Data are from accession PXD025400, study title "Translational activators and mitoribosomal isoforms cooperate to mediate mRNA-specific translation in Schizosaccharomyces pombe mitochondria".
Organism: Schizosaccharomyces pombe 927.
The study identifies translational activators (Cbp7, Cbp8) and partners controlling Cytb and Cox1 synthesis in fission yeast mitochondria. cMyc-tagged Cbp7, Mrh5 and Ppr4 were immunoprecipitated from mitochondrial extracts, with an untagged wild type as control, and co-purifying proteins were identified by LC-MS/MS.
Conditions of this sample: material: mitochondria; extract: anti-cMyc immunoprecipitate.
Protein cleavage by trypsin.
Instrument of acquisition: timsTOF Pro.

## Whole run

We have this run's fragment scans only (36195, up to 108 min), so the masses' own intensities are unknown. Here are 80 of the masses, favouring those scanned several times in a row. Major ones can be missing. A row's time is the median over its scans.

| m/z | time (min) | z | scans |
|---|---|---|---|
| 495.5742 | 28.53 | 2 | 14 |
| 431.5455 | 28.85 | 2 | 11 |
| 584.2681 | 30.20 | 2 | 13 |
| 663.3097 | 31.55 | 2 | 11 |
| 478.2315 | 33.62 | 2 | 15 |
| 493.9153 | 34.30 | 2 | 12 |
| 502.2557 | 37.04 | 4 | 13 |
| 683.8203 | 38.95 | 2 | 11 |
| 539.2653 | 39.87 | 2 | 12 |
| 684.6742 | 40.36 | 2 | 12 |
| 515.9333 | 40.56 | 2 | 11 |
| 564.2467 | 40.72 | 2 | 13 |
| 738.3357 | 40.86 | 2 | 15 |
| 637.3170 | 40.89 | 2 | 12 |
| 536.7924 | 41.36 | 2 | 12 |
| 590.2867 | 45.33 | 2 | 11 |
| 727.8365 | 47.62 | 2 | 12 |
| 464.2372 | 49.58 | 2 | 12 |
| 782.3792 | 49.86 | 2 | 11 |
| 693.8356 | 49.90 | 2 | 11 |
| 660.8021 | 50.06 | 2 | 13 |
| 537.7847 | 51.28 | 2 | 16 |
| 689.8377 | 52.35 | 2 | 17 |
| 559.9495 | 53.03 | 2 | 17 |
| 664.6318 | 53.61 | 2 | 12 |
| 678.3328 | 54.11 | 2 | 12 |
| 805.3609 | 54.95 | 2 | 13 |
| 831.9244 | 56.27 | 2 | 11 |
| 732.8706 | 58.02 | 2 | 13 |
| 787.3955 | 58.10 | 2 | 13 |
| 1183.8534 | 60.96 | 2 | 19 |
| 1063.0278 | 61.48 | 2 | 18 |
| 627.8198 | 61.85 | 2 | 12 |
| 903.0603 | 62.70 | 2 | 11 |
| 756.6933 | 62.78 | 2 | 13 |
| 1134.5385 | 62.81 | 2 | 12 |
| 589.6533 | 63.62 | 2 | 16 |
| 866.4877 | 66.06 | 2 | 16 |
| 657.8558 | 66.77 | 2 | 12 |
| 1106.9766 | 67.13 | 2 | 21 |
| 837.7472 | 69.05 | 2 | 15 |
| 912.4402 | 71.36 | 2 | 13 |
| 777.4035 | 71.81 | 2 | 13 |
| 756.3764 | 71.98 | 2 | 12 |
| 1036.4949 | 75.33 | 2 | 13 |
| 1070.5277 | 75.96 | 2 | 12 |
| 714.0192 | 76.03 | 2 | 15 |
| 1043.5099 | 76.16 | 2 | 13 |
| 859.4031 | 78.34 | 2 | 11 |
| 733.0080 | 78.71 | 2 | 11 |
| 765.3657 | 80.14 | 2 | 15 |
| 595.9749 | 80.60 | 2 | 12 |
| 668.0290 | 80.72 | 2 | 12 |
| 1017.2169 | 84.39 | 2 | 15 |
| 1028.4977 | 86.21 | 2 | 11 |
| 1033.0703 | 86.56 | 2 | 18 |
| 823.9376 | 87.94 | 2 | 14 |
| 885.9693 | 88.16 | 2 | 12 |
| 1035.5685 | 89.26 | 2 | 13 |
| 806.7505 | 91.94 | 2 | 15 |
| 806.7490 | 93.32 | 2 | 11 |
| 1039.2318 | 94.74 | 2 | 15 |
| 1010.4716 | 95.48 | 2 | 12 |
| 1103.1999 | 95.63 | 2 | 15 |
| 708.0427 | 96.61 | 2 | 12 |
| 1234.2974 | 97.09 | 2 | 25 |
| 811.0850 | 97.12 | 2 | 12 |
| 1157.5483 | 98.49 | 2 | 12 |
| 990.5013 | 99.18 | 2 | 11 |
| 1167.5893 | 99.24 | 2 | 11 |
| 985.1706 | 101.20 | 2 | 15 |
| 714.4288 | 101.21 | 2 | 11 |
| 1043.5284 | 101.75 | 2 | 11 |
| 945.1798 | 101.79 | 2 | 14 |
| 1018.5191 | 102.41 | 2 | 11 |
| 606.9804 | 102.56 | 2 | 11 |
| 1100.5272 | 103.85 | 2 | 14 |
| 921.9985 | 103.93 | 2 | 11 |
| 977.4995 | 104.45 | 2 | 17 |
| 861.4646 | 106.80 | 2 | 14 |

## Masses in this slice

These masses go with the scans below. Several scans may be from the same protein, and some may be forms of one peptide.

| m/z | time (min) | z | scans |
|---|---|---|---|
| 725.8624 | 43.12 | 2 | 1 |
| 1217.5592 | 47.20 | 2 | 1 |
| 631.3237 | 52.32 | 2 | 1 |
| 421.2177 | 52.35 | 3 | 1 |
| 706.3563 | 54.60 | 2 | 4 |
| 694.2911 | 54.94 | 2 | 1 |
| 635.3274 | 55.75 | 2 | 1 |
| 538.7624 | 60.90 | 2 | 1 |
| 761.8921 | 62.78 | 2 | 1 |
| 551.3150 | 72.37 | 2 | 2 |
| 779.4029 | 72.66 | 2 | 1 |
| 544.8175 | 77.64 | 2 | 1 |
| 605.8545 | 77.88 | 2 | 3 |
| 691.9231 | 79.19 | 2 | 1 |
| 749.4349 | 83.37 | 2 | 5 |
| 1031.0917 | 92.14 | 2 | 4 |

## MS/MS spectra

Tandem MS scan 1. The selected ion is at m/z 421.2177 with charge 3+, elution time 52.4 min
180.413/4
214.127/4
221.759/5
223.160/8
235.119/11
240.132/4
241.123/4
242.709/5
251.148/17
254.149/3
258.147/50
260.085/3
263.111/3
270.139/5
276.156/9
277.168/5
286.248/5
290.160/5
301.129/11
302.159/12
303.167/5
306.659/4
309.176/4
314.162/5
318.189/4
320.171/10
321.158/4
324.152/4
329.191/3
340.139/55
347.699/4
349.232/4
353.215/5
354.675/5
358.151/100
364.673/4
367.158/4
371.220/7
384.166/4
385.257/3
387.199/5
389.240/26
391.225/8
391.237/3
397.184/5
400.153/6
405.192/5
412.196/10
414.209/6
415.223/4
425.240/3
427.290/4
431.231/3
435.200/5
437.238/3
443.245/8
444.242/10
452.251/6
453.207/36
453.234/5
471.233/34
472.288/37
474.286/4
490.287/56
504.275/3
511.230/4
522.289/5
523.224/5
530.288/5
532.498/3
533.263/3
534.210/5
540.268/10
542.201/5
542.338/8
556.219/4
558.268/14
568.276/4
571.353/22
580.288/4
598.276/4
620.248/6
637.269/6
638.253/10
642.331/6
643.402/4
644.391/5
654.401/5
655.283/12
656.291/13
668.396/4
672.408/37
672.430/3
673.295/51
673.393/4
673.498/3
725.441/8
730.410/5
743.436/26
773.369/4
Fragment matches:
m/z 276.156: y2
m/z 389.240: y3
m/z 490.287: y4
m/z 358.151: b3
m/z 471.233: b4
m/z 558.268: b5
m/z 673.295: b6
m/z 258.147: y2-H2O
m/z 571.353: y5-H2O
m/z 444.242: y8-NH3²⁺
m/z 340.139: b3-H2O
m/z 655.283: b6-H2O
m/z 251.148: internal HL
m/z 301.129: internal YH
m/z 415.223: internal LSDV
m/z 453.207: internal HLSD
ID: GYHLSDVTLEK
Match confidence: firm, 99%
Protein: Protein vip1 (vip1, P87216)

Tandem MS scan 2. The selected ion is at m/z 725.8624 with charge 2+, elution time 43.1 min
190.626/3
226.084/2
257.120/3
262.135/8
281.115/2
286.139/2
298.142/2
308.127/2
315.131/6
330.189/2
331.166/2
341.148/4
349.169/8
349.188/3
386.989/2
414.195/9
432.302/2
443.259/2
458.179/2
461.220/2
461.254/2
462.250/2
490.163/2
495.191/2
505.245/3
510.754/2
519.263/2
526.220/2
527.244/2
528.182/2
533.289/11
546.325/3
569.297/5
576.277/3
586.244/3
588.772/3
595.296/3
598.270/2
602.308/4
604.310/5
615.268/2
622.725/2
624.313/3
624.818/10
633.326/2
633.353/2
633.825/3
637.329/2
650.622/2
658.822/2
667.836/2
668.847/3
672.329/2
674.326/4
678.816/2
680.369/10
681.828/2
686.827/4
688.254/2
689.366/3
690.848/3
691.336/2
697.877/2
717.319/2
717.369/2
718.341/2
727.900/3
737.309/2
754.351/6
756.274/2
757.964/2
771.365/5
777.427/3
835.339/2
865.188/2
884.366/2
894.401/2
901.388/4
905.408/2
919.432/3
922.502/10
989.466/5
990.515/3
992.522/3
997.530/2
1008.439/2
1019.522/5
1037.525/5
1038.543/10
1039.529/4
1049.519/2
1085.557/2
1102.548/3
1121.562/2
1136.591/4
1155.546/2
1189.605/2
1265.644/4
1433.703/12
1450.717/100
Fragment matches:
m/z 262.135: y2
m/z 349.169: y3
m/z 462.250: y4
m/z 533.289: y5
m/z 680.369: y6
m/z 922.502: y8
m/z 1037.525: y9
m/z 519.263: y9²⁺
m/z 1136.591: y10
m/z 1265.644: y11
m/z 633.326: y11²⁺
m/z 315.131: b3
m/z 414.195: b4
m/z 771.365: b7
m/z 989.466: b9
m/z 1102.548: b10
m/z 1189.605: b11
m/z 595.296: b11²⁺
m/z 331.166: y3-H2O
m/z 1019.522: y9-H2O
m/z 510.754: y9-NH3²⁺
m/z 624.313: y11-H2O²⁺
m/z 624.818: y11-NH3²⁺
m/z 681.828: y12-NH3²⁺
m/z 754.351: b7-NH3
m/z 901.388: b8-NH3
m/z 1450.717: precursor
m/z 633.825: y11²⁺+i
ID: ANEVDNKFAISDK
Match confidence: firm, 99%
Protein: Protein vip1 (vip1, P87216)

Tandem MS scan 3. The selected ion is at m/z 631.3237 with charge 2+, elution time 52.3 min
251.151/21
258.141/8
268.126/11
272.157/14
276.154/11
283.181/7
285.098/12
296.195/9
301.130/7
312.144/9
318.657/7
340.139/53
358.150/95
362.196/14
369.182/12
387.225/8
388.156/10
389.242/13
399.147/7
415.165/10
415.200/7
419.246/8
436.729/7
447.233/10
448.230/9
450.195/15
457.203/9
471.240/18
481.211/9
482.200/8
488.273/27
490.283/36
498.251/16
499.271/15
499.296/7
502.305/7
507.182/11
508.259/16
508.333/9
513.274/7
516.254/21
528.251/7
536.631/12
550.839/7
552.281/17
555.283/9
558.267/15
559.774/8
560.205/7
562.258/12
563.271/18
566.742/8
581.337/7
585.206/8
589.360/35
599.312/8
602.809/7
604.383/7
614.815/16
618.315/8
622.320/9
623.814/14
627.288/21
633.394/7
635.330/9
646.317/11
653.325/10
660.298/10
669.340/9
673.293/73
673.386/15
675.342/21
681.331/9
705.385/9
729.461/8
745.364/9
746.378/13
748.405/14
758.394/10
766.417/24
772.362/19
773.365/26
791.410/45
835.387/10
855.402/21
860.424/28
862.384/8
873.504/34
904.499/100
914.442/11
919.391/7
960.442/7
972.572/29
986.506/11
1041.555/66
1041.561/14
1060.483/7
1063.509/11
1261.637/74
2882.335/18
Same neutral mass as scan 1, in a different charge state and at about the same time. Shared peaks include that scan's b3, b4, b5, b6, y2, y3 and y4.
Fragment matches:
m/z 276.154: y2
m/z 389.242: y3
m/z 490.283: y4
m/z 589.360: y5
m/z 791.410: y7
m/z 904.499: y8
m/z 1041.555: y9
m/z 602.809: y10²⁺
m/z 358.150: b3
m/z 471.240: b4
m/z 558.267: b5
m/z 673.293: b6
m/z 772.362: b7
m/z 986.506: b9
m/z 258.141: y2-H2O
m/z 340.139: b3-H2O
m/z 855.402: b8-H2O
m/z 622.320: precursor-H2O²⁺
m/z 1261.637: precursor
ID: GYHLSDVTLEK
Match confidence: firm, 99%
Protein: Protein vip1 (vip1, P87216)

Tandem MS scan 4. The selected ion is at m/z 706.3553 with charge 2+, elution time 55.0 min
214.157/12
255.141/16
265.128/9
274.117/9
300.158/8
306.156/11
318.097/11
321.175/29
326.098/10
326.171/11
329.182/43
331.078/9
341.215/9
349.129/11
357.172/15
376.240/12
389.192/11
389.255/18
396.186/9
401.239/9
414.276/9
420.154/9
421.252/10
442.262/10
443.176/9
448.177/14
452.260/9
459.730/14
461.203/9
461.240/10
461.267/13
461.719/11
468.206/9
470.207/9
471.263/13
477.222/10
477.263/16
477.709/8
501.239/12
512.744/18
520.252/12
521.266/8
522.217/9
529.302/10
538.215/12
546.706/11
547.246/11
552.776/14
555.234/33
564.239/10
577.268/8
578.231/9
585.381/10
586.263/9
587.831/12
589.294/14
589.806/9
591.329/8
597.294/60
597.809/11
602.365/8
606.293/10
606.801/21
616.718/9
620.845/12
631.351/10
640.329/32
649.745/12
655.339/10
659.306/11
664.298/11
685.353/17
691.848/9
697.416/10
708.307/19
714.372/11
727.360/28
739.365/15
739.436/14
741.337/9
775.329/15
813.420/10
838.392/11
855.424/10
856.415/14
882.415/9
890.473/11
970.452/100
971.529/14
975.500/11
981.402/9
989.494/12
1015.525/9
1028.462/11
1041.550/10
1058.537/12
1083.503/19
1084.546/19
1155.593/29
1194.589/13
Fragment matches:
m/z 321.175: y3
m/z 477.263: y5
m/z 640.329: y6
m/z 727.360: y7
m/z 855.424: y8
m/z 970.452: y9
m/z 606.293: y11²⁺
m/z 329.182: b3
m/z 442.262: b4
m/z 685.353: b6
m/z 838.392: y8-NH3
m/z 477.222: y9-NH3²⁺
m/z 597.294: y11-H2O²⁺
ID: SIQLDQSYGVSSK
Match confidence: firm, 99%
Protein: Protein vip1 (vip1, P87216)

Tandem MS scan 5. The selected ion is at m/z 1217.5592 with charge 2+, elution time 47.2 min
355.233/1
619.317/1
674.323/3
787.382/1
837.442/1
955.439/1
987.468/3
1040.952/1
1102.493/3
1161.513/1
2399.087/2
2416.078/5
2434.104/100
Fragment matches:
m/z 674.323: y7
m/z 987.468: y11
m/z 1102.493: y12
m/z 355.233: b3
m/z 787.382: b7
m/z 955.439: b10-NH3
m/z 2434.104: precursor
ID: IQITSEDGGAASTTDQGGAGGDQAAR
Match confidence: tentative, 60%
Protein: Protein vip1 (vip1, P87216), if the peptide is right

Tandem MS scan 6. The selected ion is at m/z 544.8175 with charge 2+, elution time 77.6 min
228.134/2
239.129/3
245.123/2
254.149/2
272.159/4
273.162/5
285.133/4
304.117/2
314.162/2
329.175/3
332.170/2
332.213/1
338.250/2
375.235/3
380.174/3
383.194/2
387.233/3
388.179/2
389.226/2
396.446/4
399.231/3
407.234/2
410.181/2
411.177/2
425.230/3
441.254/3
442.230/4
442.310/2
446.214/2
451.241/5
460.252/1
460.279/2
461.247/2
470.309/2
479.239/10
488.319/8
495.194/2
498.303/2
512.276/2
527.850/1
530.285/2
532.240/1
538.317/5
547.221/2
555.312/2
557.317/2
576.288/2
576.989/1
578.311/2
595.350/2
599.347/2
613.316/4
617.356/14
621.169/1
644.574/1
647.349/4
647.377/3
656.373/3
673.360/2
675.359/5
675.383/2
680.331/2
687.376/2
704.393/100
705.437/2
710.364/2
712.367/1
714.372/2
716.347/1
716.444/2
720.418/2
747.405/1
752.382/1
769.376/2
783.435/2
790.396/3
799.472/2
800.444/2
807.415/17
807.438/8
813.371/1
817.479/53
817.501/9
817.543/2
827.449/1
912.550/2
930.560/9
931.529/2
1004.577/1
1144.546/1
Fragment matches:
m/z 375.235: y3
m/z 488.319: y4
m/z 617.356: y5
m/z 704.393: y6
m/z 817.479: y7
m/z 930.560: y8
m/z 272.159: b3
m/z 245.123: y2-NH3
m/z 470.309: y4-H2O
m/z 599.347: y5-H2O
m/z 799.472: y7-H2O
m/z 800.444: y7-NH3
m/z 912.550: y8-H2O
m/z 254.149: b3-H2O
ID: SAIISELLSR
Match confidence: firm, 99%
Protein: Protein vip1 (vip1, P87216)

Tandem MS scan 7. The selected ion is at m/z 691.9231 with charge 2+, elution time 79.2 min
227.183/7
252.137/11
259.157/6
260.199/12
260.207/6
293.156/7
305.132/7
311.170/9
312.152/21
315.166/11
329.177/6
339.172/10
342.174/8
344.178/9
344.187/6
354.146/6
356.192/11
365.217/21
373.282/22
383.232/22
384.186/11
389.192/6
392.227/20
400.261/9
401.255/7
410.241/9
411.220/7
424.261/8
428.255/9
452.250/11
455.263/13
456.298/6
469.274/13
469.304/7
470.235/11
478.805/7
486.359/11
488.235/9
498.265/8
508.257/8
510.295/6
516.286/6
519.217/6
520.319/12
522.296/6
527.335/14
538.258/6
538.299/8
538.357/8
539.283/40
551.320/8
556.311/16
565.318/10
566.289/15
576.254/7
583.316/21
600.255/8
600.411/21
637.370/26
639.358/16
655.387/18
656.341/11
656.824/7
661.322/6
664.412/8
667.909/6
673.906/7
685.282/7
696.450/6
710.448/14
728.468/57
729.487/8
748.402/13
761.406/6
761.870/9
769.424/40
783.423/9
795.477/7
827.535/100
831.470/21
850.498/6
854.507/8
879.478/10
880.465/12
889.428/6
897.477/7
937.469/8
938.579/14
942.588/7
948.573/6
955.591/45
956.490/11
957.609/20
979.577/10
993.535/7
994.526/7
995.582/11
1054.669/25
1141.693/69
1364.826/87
Fragment matches:
m/z 260.199: y2
m/z 373.282: y3
m/z 486.359: y4
m/z 600.411: y5
m/z 728.468: y6
m/z 827.535: y7
m/z 955.591: y8
m/z 1054.669: y9
m/z 1141.693: y10
m/z 329.177: b3
m/z 428.255: b4
m/z 556.311: b5
m/z 655.387: b6
m/z 783.423: b7
m/z 897.477: b8
m/z 938.579: y8-NH3
m/z 311.170: b3-H2O
m/z 312.152: b3-NH3
m/z 410.241: b4-H2O
m/z 411.220: b4-NH3
m/z 538.299: b5-H2O
m/z 539.283: b5-NH3
m/z 637.370: b6-H2O
m/z 879.478: b8-H2O
m/z 880.465: b8-NH3
m/z 993.535: b9-NH3
m/z 315.166: internal SVQ
m/z 356.192: internal QVQ
m/z 455.263: internal VQVQ
m/z 470.235: internal QVQN
ID: QISVQVQNLILK
Match confidence: firm, 99%
Protein: Chromatin structure-remodeling complex subunit rsc58 (rsc58, Q10412)

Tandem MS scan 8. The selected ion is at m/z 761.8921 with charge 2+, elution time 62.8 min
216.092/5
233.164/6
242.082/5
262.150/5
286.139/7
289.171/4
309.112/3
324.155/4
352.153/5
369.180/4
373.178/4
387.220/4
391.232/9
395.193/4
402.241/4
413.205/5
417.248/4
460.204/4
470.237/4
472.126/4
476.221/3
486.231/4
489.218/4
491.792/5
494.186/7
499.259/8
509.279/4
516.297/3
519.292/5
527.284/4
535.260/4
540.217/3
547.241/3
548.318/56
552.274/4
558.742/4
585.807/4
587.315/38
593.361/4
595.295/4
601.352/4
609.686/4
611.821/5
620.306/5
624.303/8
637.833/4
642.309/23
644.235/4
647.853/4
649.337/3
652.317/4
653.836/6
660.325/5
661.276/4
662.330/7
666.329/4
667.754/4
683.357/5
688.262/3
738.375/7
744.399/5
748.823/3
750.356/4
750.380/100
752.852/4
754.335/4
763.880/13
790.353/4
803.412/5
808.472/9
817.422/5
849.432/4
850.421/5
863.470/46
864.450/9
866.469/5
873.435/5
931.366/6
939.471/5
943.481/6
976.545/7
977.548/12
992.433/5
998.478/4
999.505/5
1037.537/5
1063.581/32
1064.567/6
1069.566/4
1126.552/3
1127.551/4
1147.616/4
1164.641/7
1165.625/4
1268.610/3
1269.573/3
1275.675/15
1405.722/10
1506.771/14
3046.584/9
Fragment matches:
m/z 262.150: y2
m/z 587.315: y5
m/z 750.380: y6
m/z 863.470: y7
m/z 976.545: y8
m/z 1063.581: y9
m/z 1164.641: y10
m/z 460.204: b4
m/z 547.241: b5
m/z 660.325: b6
m/z 1147.616: y10-NH3
m/z 1275.675: y11-NH3
m/z 637.833: y11-H2O²⁺
m/z 642.309: b6-H2O
m/z 413.205: internal PEVS
ID: TEQTSLLYPEVSR
Match confidence: firm, 99%
Protein: Multidrug resistance protein fnx1 (fnx1, Q09752)

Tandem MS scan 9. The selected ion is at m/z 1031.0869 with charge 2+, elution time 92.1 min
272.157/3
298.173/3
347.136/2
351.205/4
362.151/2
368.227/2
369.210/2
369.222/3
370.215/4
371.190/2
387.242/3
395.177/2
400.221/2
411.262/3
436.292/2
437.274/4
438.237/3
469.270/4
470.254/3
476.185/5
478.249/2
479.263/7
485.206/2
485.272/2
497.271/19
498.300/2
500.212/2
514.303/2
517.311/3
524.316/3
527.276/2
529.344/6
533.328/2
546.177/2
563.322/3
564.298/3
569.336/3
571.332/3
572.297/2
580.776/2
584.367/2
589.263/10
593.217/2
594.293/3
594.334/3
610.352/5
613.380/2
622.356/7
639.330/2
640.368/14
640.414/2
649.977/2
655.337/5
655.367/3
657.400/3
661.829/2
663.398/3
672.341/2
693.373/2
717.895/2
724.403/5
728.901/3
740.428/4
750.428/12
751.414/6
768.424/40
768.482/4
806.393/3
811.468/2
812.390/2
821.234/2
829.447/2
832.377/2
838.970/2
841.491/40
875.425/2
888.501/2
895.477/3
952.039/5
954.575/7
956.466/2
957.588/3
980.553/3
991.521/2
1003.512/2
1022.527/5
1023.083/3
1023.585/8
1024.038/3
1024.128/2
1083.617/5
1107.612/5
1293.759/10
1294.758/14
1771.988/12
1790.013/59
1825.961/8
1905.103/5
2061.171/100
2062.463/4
Fragment matches:
m/z 529.344: y4
m/z 657.400: y5
m/z 841.491: y7
m/z 954.575: y8
m/z 1083.617: y9
m/z 1293.759: y11
m/z 1790.013: y16
m/z 952.039: y17²⁺
m/z 272.157: b3
m/z 369.210: b4
m/z 569.336: b6
m/z 640.368: b7
m/z 768.424: b8
m/z 1107.612: b11
m/z 1771.988: y16-H2O
m/z 351.205: b4-H2O
m/z 622.356: b7-H2O
m/z 750.428: b8-H2O
m/z 740.428: a8
m/z 2061.171: precursor
m/z 400.221: internal LSAQ
m/z 411.262: internal LPLS
m/z 497.271: internal PLSAQ
m/z 1294.758: y11+i
ID: GTLPLSAQPLELPSQQLLR
Match confidence: firm, 99%
Protein: Chromatin structure-remodeling complex subunit rsc58 (rsc58, Q10412)

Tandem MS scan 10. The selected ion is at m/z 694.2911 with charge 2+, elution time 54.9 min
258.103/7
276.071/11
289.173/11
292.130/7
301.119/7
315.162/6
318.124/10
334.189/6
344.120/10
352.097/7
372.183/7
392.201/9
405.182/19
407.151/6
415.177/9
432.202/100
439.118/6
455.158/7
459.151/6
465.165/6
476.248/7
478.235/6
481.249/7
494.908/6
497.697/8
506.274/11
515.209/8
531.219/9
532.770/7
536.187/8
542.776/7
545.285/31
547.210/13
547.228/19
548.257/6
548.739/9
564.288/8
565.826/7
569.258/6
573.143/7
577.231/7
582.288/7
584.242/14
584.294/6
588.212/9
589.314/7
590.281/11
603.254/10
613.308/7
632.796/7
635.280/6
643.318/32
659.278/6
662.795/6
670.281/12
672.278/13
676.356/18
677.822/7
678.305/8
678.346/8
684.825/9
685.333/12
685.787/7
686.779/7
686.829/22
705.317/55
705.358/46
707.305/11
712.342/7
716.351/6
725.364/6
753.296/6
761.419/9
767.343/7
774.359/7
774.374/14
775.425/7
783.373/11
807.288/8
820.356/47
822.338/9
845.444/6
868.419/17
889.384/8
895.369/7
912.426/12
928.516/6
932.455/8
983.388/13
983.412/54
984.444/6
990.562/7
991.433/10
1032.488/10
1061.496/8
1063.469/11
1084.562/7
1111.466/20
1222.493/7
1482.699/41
Fragment matches:
m/z 432.202: y3
m/z 545.285: y4
m/z 705.317: y5
m/z 820.356: y6
m/z 983.412: y7
m/z 1111.466: y8
m/z 405.182: b3
m/z 318.124: y2-NH3
m/z 415.177: y3-NH3
m/z 547.228: y8-H2O²⁺
m/z 1222.493: y9-H2O
m/z 685.787: precursor-NH3²⁺
ID: FEQYDC[+57.0215]LPC[+57.0215]R
Match confidence: firm, 99%
Protein: Uncharacterized protein tam6, mitochondrial (tam6, G2TRJ5)

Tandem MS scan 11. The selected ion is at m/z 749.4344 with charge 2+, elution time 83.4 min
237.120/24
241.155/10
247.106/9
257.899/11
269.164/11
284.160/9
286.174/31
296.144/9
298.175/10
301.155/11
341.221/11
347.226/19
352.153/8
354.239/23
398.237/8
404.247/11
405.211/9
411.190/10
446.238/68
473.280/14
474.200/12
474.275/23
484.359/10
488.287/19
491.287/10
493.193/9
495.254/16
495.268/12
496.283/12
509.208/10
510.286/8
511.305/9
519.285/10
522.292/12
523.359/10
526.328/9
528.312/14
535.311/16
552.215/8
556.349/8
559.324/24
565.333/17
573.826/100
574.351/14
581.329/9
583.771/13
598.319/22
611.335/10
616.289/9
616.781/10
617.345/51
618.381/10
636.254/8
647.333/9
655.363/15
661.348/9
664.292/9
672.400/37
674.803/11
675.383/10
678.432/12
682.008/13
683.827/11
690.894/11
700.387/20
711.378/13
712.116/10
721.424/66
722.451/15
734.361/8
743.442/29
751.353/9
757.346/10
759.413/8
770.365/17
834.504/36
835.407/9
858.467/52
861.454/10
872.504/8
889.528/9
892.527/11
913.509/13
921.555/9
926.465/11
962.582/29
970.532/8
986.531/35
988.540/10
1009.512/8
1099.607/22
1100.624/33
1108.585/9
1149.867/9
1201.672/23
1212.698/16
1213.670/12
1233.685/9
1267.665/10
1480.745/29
Fragment matches:
m/z 446.238: y4
m/z 559.324: y5
m/z 672.400: y6
m/z 743.442: y7
m/z 858.467: y8
m/z 986.531: y9
m/z 1099.607: y10
m/z 1212.698: y11
m/z 286.174: b3
m/z 921.555: b9-H2O
ID: TALLLQDALLGQNK
Match confidence: firm, 99%
Protein: Protein vip1 (vip1, P87216)
Apparently also in the isolation window: TYSPSQIGGFILSK/2 at m/z 749.40, with b3 352.153, b6 664.292, y7 721.424, y12 1233.685

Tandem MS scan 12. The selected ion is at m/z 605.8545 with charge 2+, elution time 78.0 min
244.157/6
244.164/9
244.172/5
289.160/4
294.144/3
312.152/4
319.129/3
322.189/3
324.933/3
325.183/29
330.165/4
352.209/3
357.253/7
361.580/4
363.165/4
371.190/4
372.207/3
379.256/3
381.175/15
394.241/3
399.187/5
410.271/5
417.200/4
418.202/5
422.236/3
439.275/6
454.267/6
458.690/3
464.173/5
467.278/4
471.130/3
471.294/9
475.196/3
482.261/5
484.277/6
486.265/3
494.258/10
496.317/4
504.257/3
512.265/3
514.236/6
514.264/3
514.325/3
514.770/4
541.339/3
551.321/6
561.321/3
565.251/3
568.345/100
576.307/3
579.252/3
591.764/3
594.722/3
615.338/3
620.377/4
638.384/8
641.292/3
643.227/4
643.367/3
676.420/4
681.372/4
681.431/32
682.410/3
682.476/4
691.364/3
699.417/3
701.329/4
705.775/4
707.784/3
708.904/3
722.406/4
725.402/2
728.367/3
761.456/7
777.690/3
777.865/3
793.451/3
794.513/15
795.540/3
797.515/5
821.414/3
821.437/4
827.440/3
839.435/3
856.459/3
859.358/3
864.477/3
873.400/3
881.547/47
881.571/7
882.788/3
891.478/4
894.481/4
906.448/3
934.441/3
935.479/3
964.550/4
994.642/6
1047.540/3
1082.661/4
Fragment matches:
m/z 244.164: y2
m/z 357.253: y3
m/z 471.294: y4
m/z 568.345: y5
m/z 681.431: y6
m/z 794.513: y7
m/z 881.547: y8
m/z 994.642: y9
m/z 541.339: y10²⁺
m/z 330.165: b3
m/z 417.200: b4
m/z 643.367: b6
m/z 454.267: y4-NH3
m/z 551.321: y5-NH3
m/z 312.152: b3-H2O
m/z 399.187: b4-H2O
m/z 512.265: b5-H2O
m/z 722.406: b7-H2O
ID: ESISIIPNLPK
Match confidence: firm, 99%
Protein: Multidrug resistance protein fnx1 (fnx1, Q09752)

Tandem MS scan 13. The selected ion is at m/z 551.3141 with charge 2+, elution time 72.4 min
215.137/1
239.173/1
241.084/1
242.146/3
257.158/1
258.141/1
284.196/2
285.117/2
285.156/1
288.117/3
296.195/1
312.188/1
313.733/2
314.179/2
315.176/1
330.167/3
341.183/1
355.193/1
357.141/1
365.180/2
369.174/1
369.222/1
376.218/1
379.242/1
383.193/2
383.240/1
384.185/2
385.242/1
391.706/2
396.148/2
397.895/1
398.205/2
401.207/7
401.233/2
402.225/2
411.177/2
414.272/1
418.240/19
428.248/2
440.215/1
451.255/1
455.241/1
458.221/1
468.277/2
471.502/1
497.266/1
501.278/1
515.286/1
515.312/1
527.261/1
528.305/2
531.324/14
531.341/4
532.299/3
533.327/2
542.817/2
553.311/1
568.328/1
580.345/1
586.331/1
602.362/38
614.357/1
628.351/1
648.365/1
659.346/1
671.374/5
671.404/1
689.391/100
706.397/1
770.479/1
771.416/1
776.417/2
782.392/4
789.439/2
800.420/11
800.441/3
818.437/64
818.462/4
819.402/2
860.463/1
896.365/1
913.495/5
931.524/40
Fragment matches:
m/z 418.240: y4
m/z 531.324: y5
m/z 602.362: y6
m/z 689.391: y7
m/z 818.437: y8
m/z 931.524: y9
m/z 284.196: b3
m/z 771.416: b8
m/z 257.158: y2-NH3
m/z 314.179: y3-NH3
m/z 671.374: y7-H2O
m/z 800.420: y8-H2O
m/z 288.117: internal ESA
m/z 330.167: internal LES
ID: GILESALSGVR
Match confidence: firm, 99%
Protein: Protein vip1 (vip1, P87216)

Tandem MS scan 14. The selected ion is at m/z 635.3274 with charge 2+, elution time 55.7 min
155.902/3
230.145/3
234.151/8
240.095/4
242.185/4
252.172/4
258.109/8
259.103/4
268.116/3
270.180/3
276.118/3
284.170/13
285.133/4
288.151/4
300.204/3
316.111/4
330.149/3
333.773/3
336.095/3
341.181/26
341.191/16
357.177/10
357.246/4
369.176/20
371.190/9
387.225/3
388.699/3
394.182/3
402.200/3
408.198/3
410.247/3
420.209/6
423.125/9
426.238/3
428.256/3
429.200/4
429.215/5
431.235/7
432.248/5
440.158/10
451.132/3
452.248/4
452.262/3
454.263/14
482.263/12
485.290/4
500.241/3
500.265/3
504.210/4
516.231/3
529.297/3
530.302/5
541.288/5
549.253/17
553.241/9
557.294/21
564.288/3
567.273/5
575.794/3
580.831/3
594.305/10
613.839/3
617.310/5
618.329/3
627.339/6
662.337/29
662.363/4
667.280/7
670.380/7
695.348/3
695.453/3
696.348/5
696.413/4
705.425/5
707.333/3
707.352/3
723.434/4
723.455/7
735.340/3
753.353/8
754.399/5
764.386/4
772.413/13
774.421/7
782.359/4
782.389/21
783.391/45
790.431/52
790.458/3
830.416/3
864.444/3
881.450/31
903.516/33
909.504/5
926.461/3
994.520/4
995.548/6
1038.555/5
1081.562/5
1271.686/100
Fragment matches:
m/z 284.170: y2
m/z 431.235: y3
m/z 594.305: y4
m/z 695.348: y5
m/z 782.389: y6
m/z 881.450: y7
m/z 994.520: y8
m/z 1081.562: y9
m/z 541.288: y9²⁺
m/z 276.118: b3
m/z 764.386: y6-H2O
m/z 575.794: y10-H2O²⁺
m/z 258.109: b3-H2O
m/z 371.190: b4-H2O
m/z 557.294: b6-H2O
ID: TSSLVSTYFHK
Match confidence: firm, 99%
Protein: Protein vip1 (vip1, P87216)

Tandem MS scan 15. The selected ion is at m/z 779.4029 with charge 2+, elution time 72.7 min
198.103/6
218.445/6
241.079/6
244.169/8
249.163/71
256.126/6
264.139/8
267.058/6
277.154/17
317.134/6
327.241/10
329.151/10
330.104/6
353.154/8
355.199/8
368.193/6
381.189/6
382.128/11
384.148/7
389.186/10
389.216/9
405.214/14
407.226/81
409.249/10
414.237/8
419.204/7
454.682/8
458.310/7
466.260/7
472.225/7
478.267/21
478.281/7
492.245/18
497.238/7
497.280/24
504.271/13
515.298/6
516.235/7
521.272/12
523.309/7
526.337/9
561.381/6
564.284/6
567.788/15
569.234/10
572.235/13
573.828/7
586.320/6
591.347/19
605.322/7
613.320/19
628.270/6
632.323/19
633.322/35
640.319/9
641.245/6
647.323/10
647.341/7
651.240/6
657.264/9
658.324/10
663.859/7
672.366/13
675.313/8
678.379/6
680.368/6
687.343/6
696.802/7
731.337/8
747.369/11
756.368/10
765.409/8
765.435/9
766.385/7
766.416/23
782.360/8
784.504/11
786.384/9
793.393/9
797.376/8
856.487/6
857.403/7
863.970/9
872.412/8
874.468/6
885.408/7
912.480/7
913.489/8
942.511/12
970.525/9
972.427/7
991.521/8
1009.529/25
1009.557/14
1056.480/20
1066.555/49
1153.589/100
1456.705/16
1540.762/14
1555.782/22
Fragment matches:
m/z 407.226: y3
m/z 478.267: y4
m/z 591.347: y5
m/z 678.379: y6
m/z 765.409: y7
m/z 912.480: y8
m/z 1009.529: y9
m/z 1066.555: y10
m/z 1153.589: y11
m/z 277.154: b2
m/z 405.214: b3
m/z 492.245: b4
m/z 793.393: b7
m/z 389.216: y3-H2O
m/z 991.521: y9-H2O
m/z 632.323: y12-H2O²⁺
m/z 249.163: a2
m/z 913.489: y8+i
ID: YLQSGPFSSIAPYK
Match confidence: firm, 99%
Protein: Chromatin structure-remodeling complex subunit rsc58 (rsc58, Q10412)

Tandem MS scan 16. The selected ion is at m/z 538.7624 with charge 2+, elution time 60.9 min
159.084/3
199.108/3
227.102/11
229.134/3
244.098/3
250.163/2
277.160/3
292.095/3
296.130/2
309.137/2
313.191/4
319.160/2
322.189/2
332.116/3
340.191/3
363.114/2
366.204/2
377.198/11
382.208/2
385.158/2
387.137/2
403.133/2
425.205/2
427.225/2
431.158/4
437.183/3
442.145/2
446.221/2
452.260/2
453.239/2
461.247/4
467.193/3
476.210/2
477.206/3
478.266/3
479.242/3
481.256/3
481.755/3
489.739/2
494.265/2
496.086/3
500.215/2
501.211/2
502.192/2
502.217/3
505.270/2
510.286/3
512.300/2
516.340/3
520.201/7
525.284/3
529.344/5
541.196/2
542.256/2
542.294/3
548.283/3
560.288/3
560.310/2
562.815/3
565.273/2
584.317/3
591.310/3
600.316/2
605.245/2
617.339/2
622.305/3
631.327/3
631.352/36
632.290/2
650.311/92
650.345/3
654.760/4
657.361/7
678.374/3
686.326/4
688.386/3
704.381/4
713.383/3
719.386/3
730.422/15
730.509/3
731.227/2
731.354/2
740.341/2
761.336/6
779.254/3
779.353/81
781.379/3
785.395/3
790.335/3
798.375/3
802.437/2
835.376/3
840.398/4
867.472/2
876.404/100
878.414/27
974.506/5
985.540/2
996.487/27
Fragment matches:
m/z 377.198: y3
m/z 650.311: y5
m/z 779.353: y6
m/z 876.404: y7
m/z 427.225: b4
m/z 229.134: y2-NH3
m/z 520.201: y4-NH3
m/z 761.336: y6-H2O
m/z 199.108: internal PE-CO
m/z 227.102: internal PE
m/z 363.114: internal C[+57.0215]MA
m/z 500.215: internal PELC[+57.0215]
ID: SLPELC[+57.0215]MAR
Match confidence: tentative, 50%
Protein: Multidrug resistance protein fnx1 (fnx1, Q09752), if the peptide is right

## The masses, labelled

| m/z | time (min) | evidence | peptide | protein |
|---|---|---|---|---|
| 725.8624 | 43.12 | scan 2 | ANEVDNKFAISDK | vip1 |
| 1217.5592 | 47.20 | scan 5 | IQITSEDGGAASTTDQGGAGGDQAAR (uncertain) | vip1, if the peptide is right |
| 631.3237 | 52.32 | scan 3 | GYHLSDVTLEK | vip1 |
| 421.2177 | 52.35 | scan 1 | GYHLSDVTLEK | vip1 |
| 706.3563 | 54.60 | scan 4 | SIQLDQSYGVSSK | vip1 |
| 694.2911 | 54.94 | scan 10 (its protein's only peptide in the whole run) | FEQYDC[+57.0215]LPC[+57.0215]R | tam6 (rests on one peptide) |
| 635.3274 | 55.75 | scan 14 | TSSLVSTYFHK | vip1 |
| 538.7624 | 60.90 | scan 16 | SLPELC[+57.0215]MAR (uncertain) | fnx1, if the peptide is right |
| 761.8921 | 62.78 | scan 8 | TEQTSLLYPEVSR | fnx1 |
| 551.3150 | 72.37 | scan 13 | GILESALSGVR | vip1 |
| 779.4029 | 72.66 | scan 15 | YLQSGPFSSIAPYK | rsc58 |
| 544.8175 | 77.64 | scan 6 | SAIISELLSR | vip1 |
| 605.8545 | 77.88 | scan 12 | ESISIIPNLPK | fnx1 |
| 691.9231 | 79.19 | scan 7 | QISVQVQNLILK | rsc58 |
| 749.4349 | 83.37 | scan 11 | TALLLQDALLGQNK | vip1 |
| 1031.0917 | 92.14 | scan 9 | GTLPLSAQPLELPSQQLLR | rsc58 |

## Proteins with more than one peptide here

- Scans 1, 2, 3, 4, 6, 11, 13 and 14: 7 peptides of Protein vip1 (vip1, P87216). These scans cover residues 55-68, 101-134, 137-147, 159-171 and 175-185 of its 257 residues. Scan 5 may belong here too.
- Scans 7, 9 and 15: 3 peptides of Chromatin structure-remodeling complex subunit rsc58 (rsc58, Q10412). These scans cover residues 204-217, 306-317 and 347-365 of its 403 residues.
- Scans 8 and 12: 2 peptides of Multidrug resistance protein fnx1 (fnx1, Q09752). These scans cover residues 9-21 and 474-484 of its 531 residues. Scan 16 may belong here too.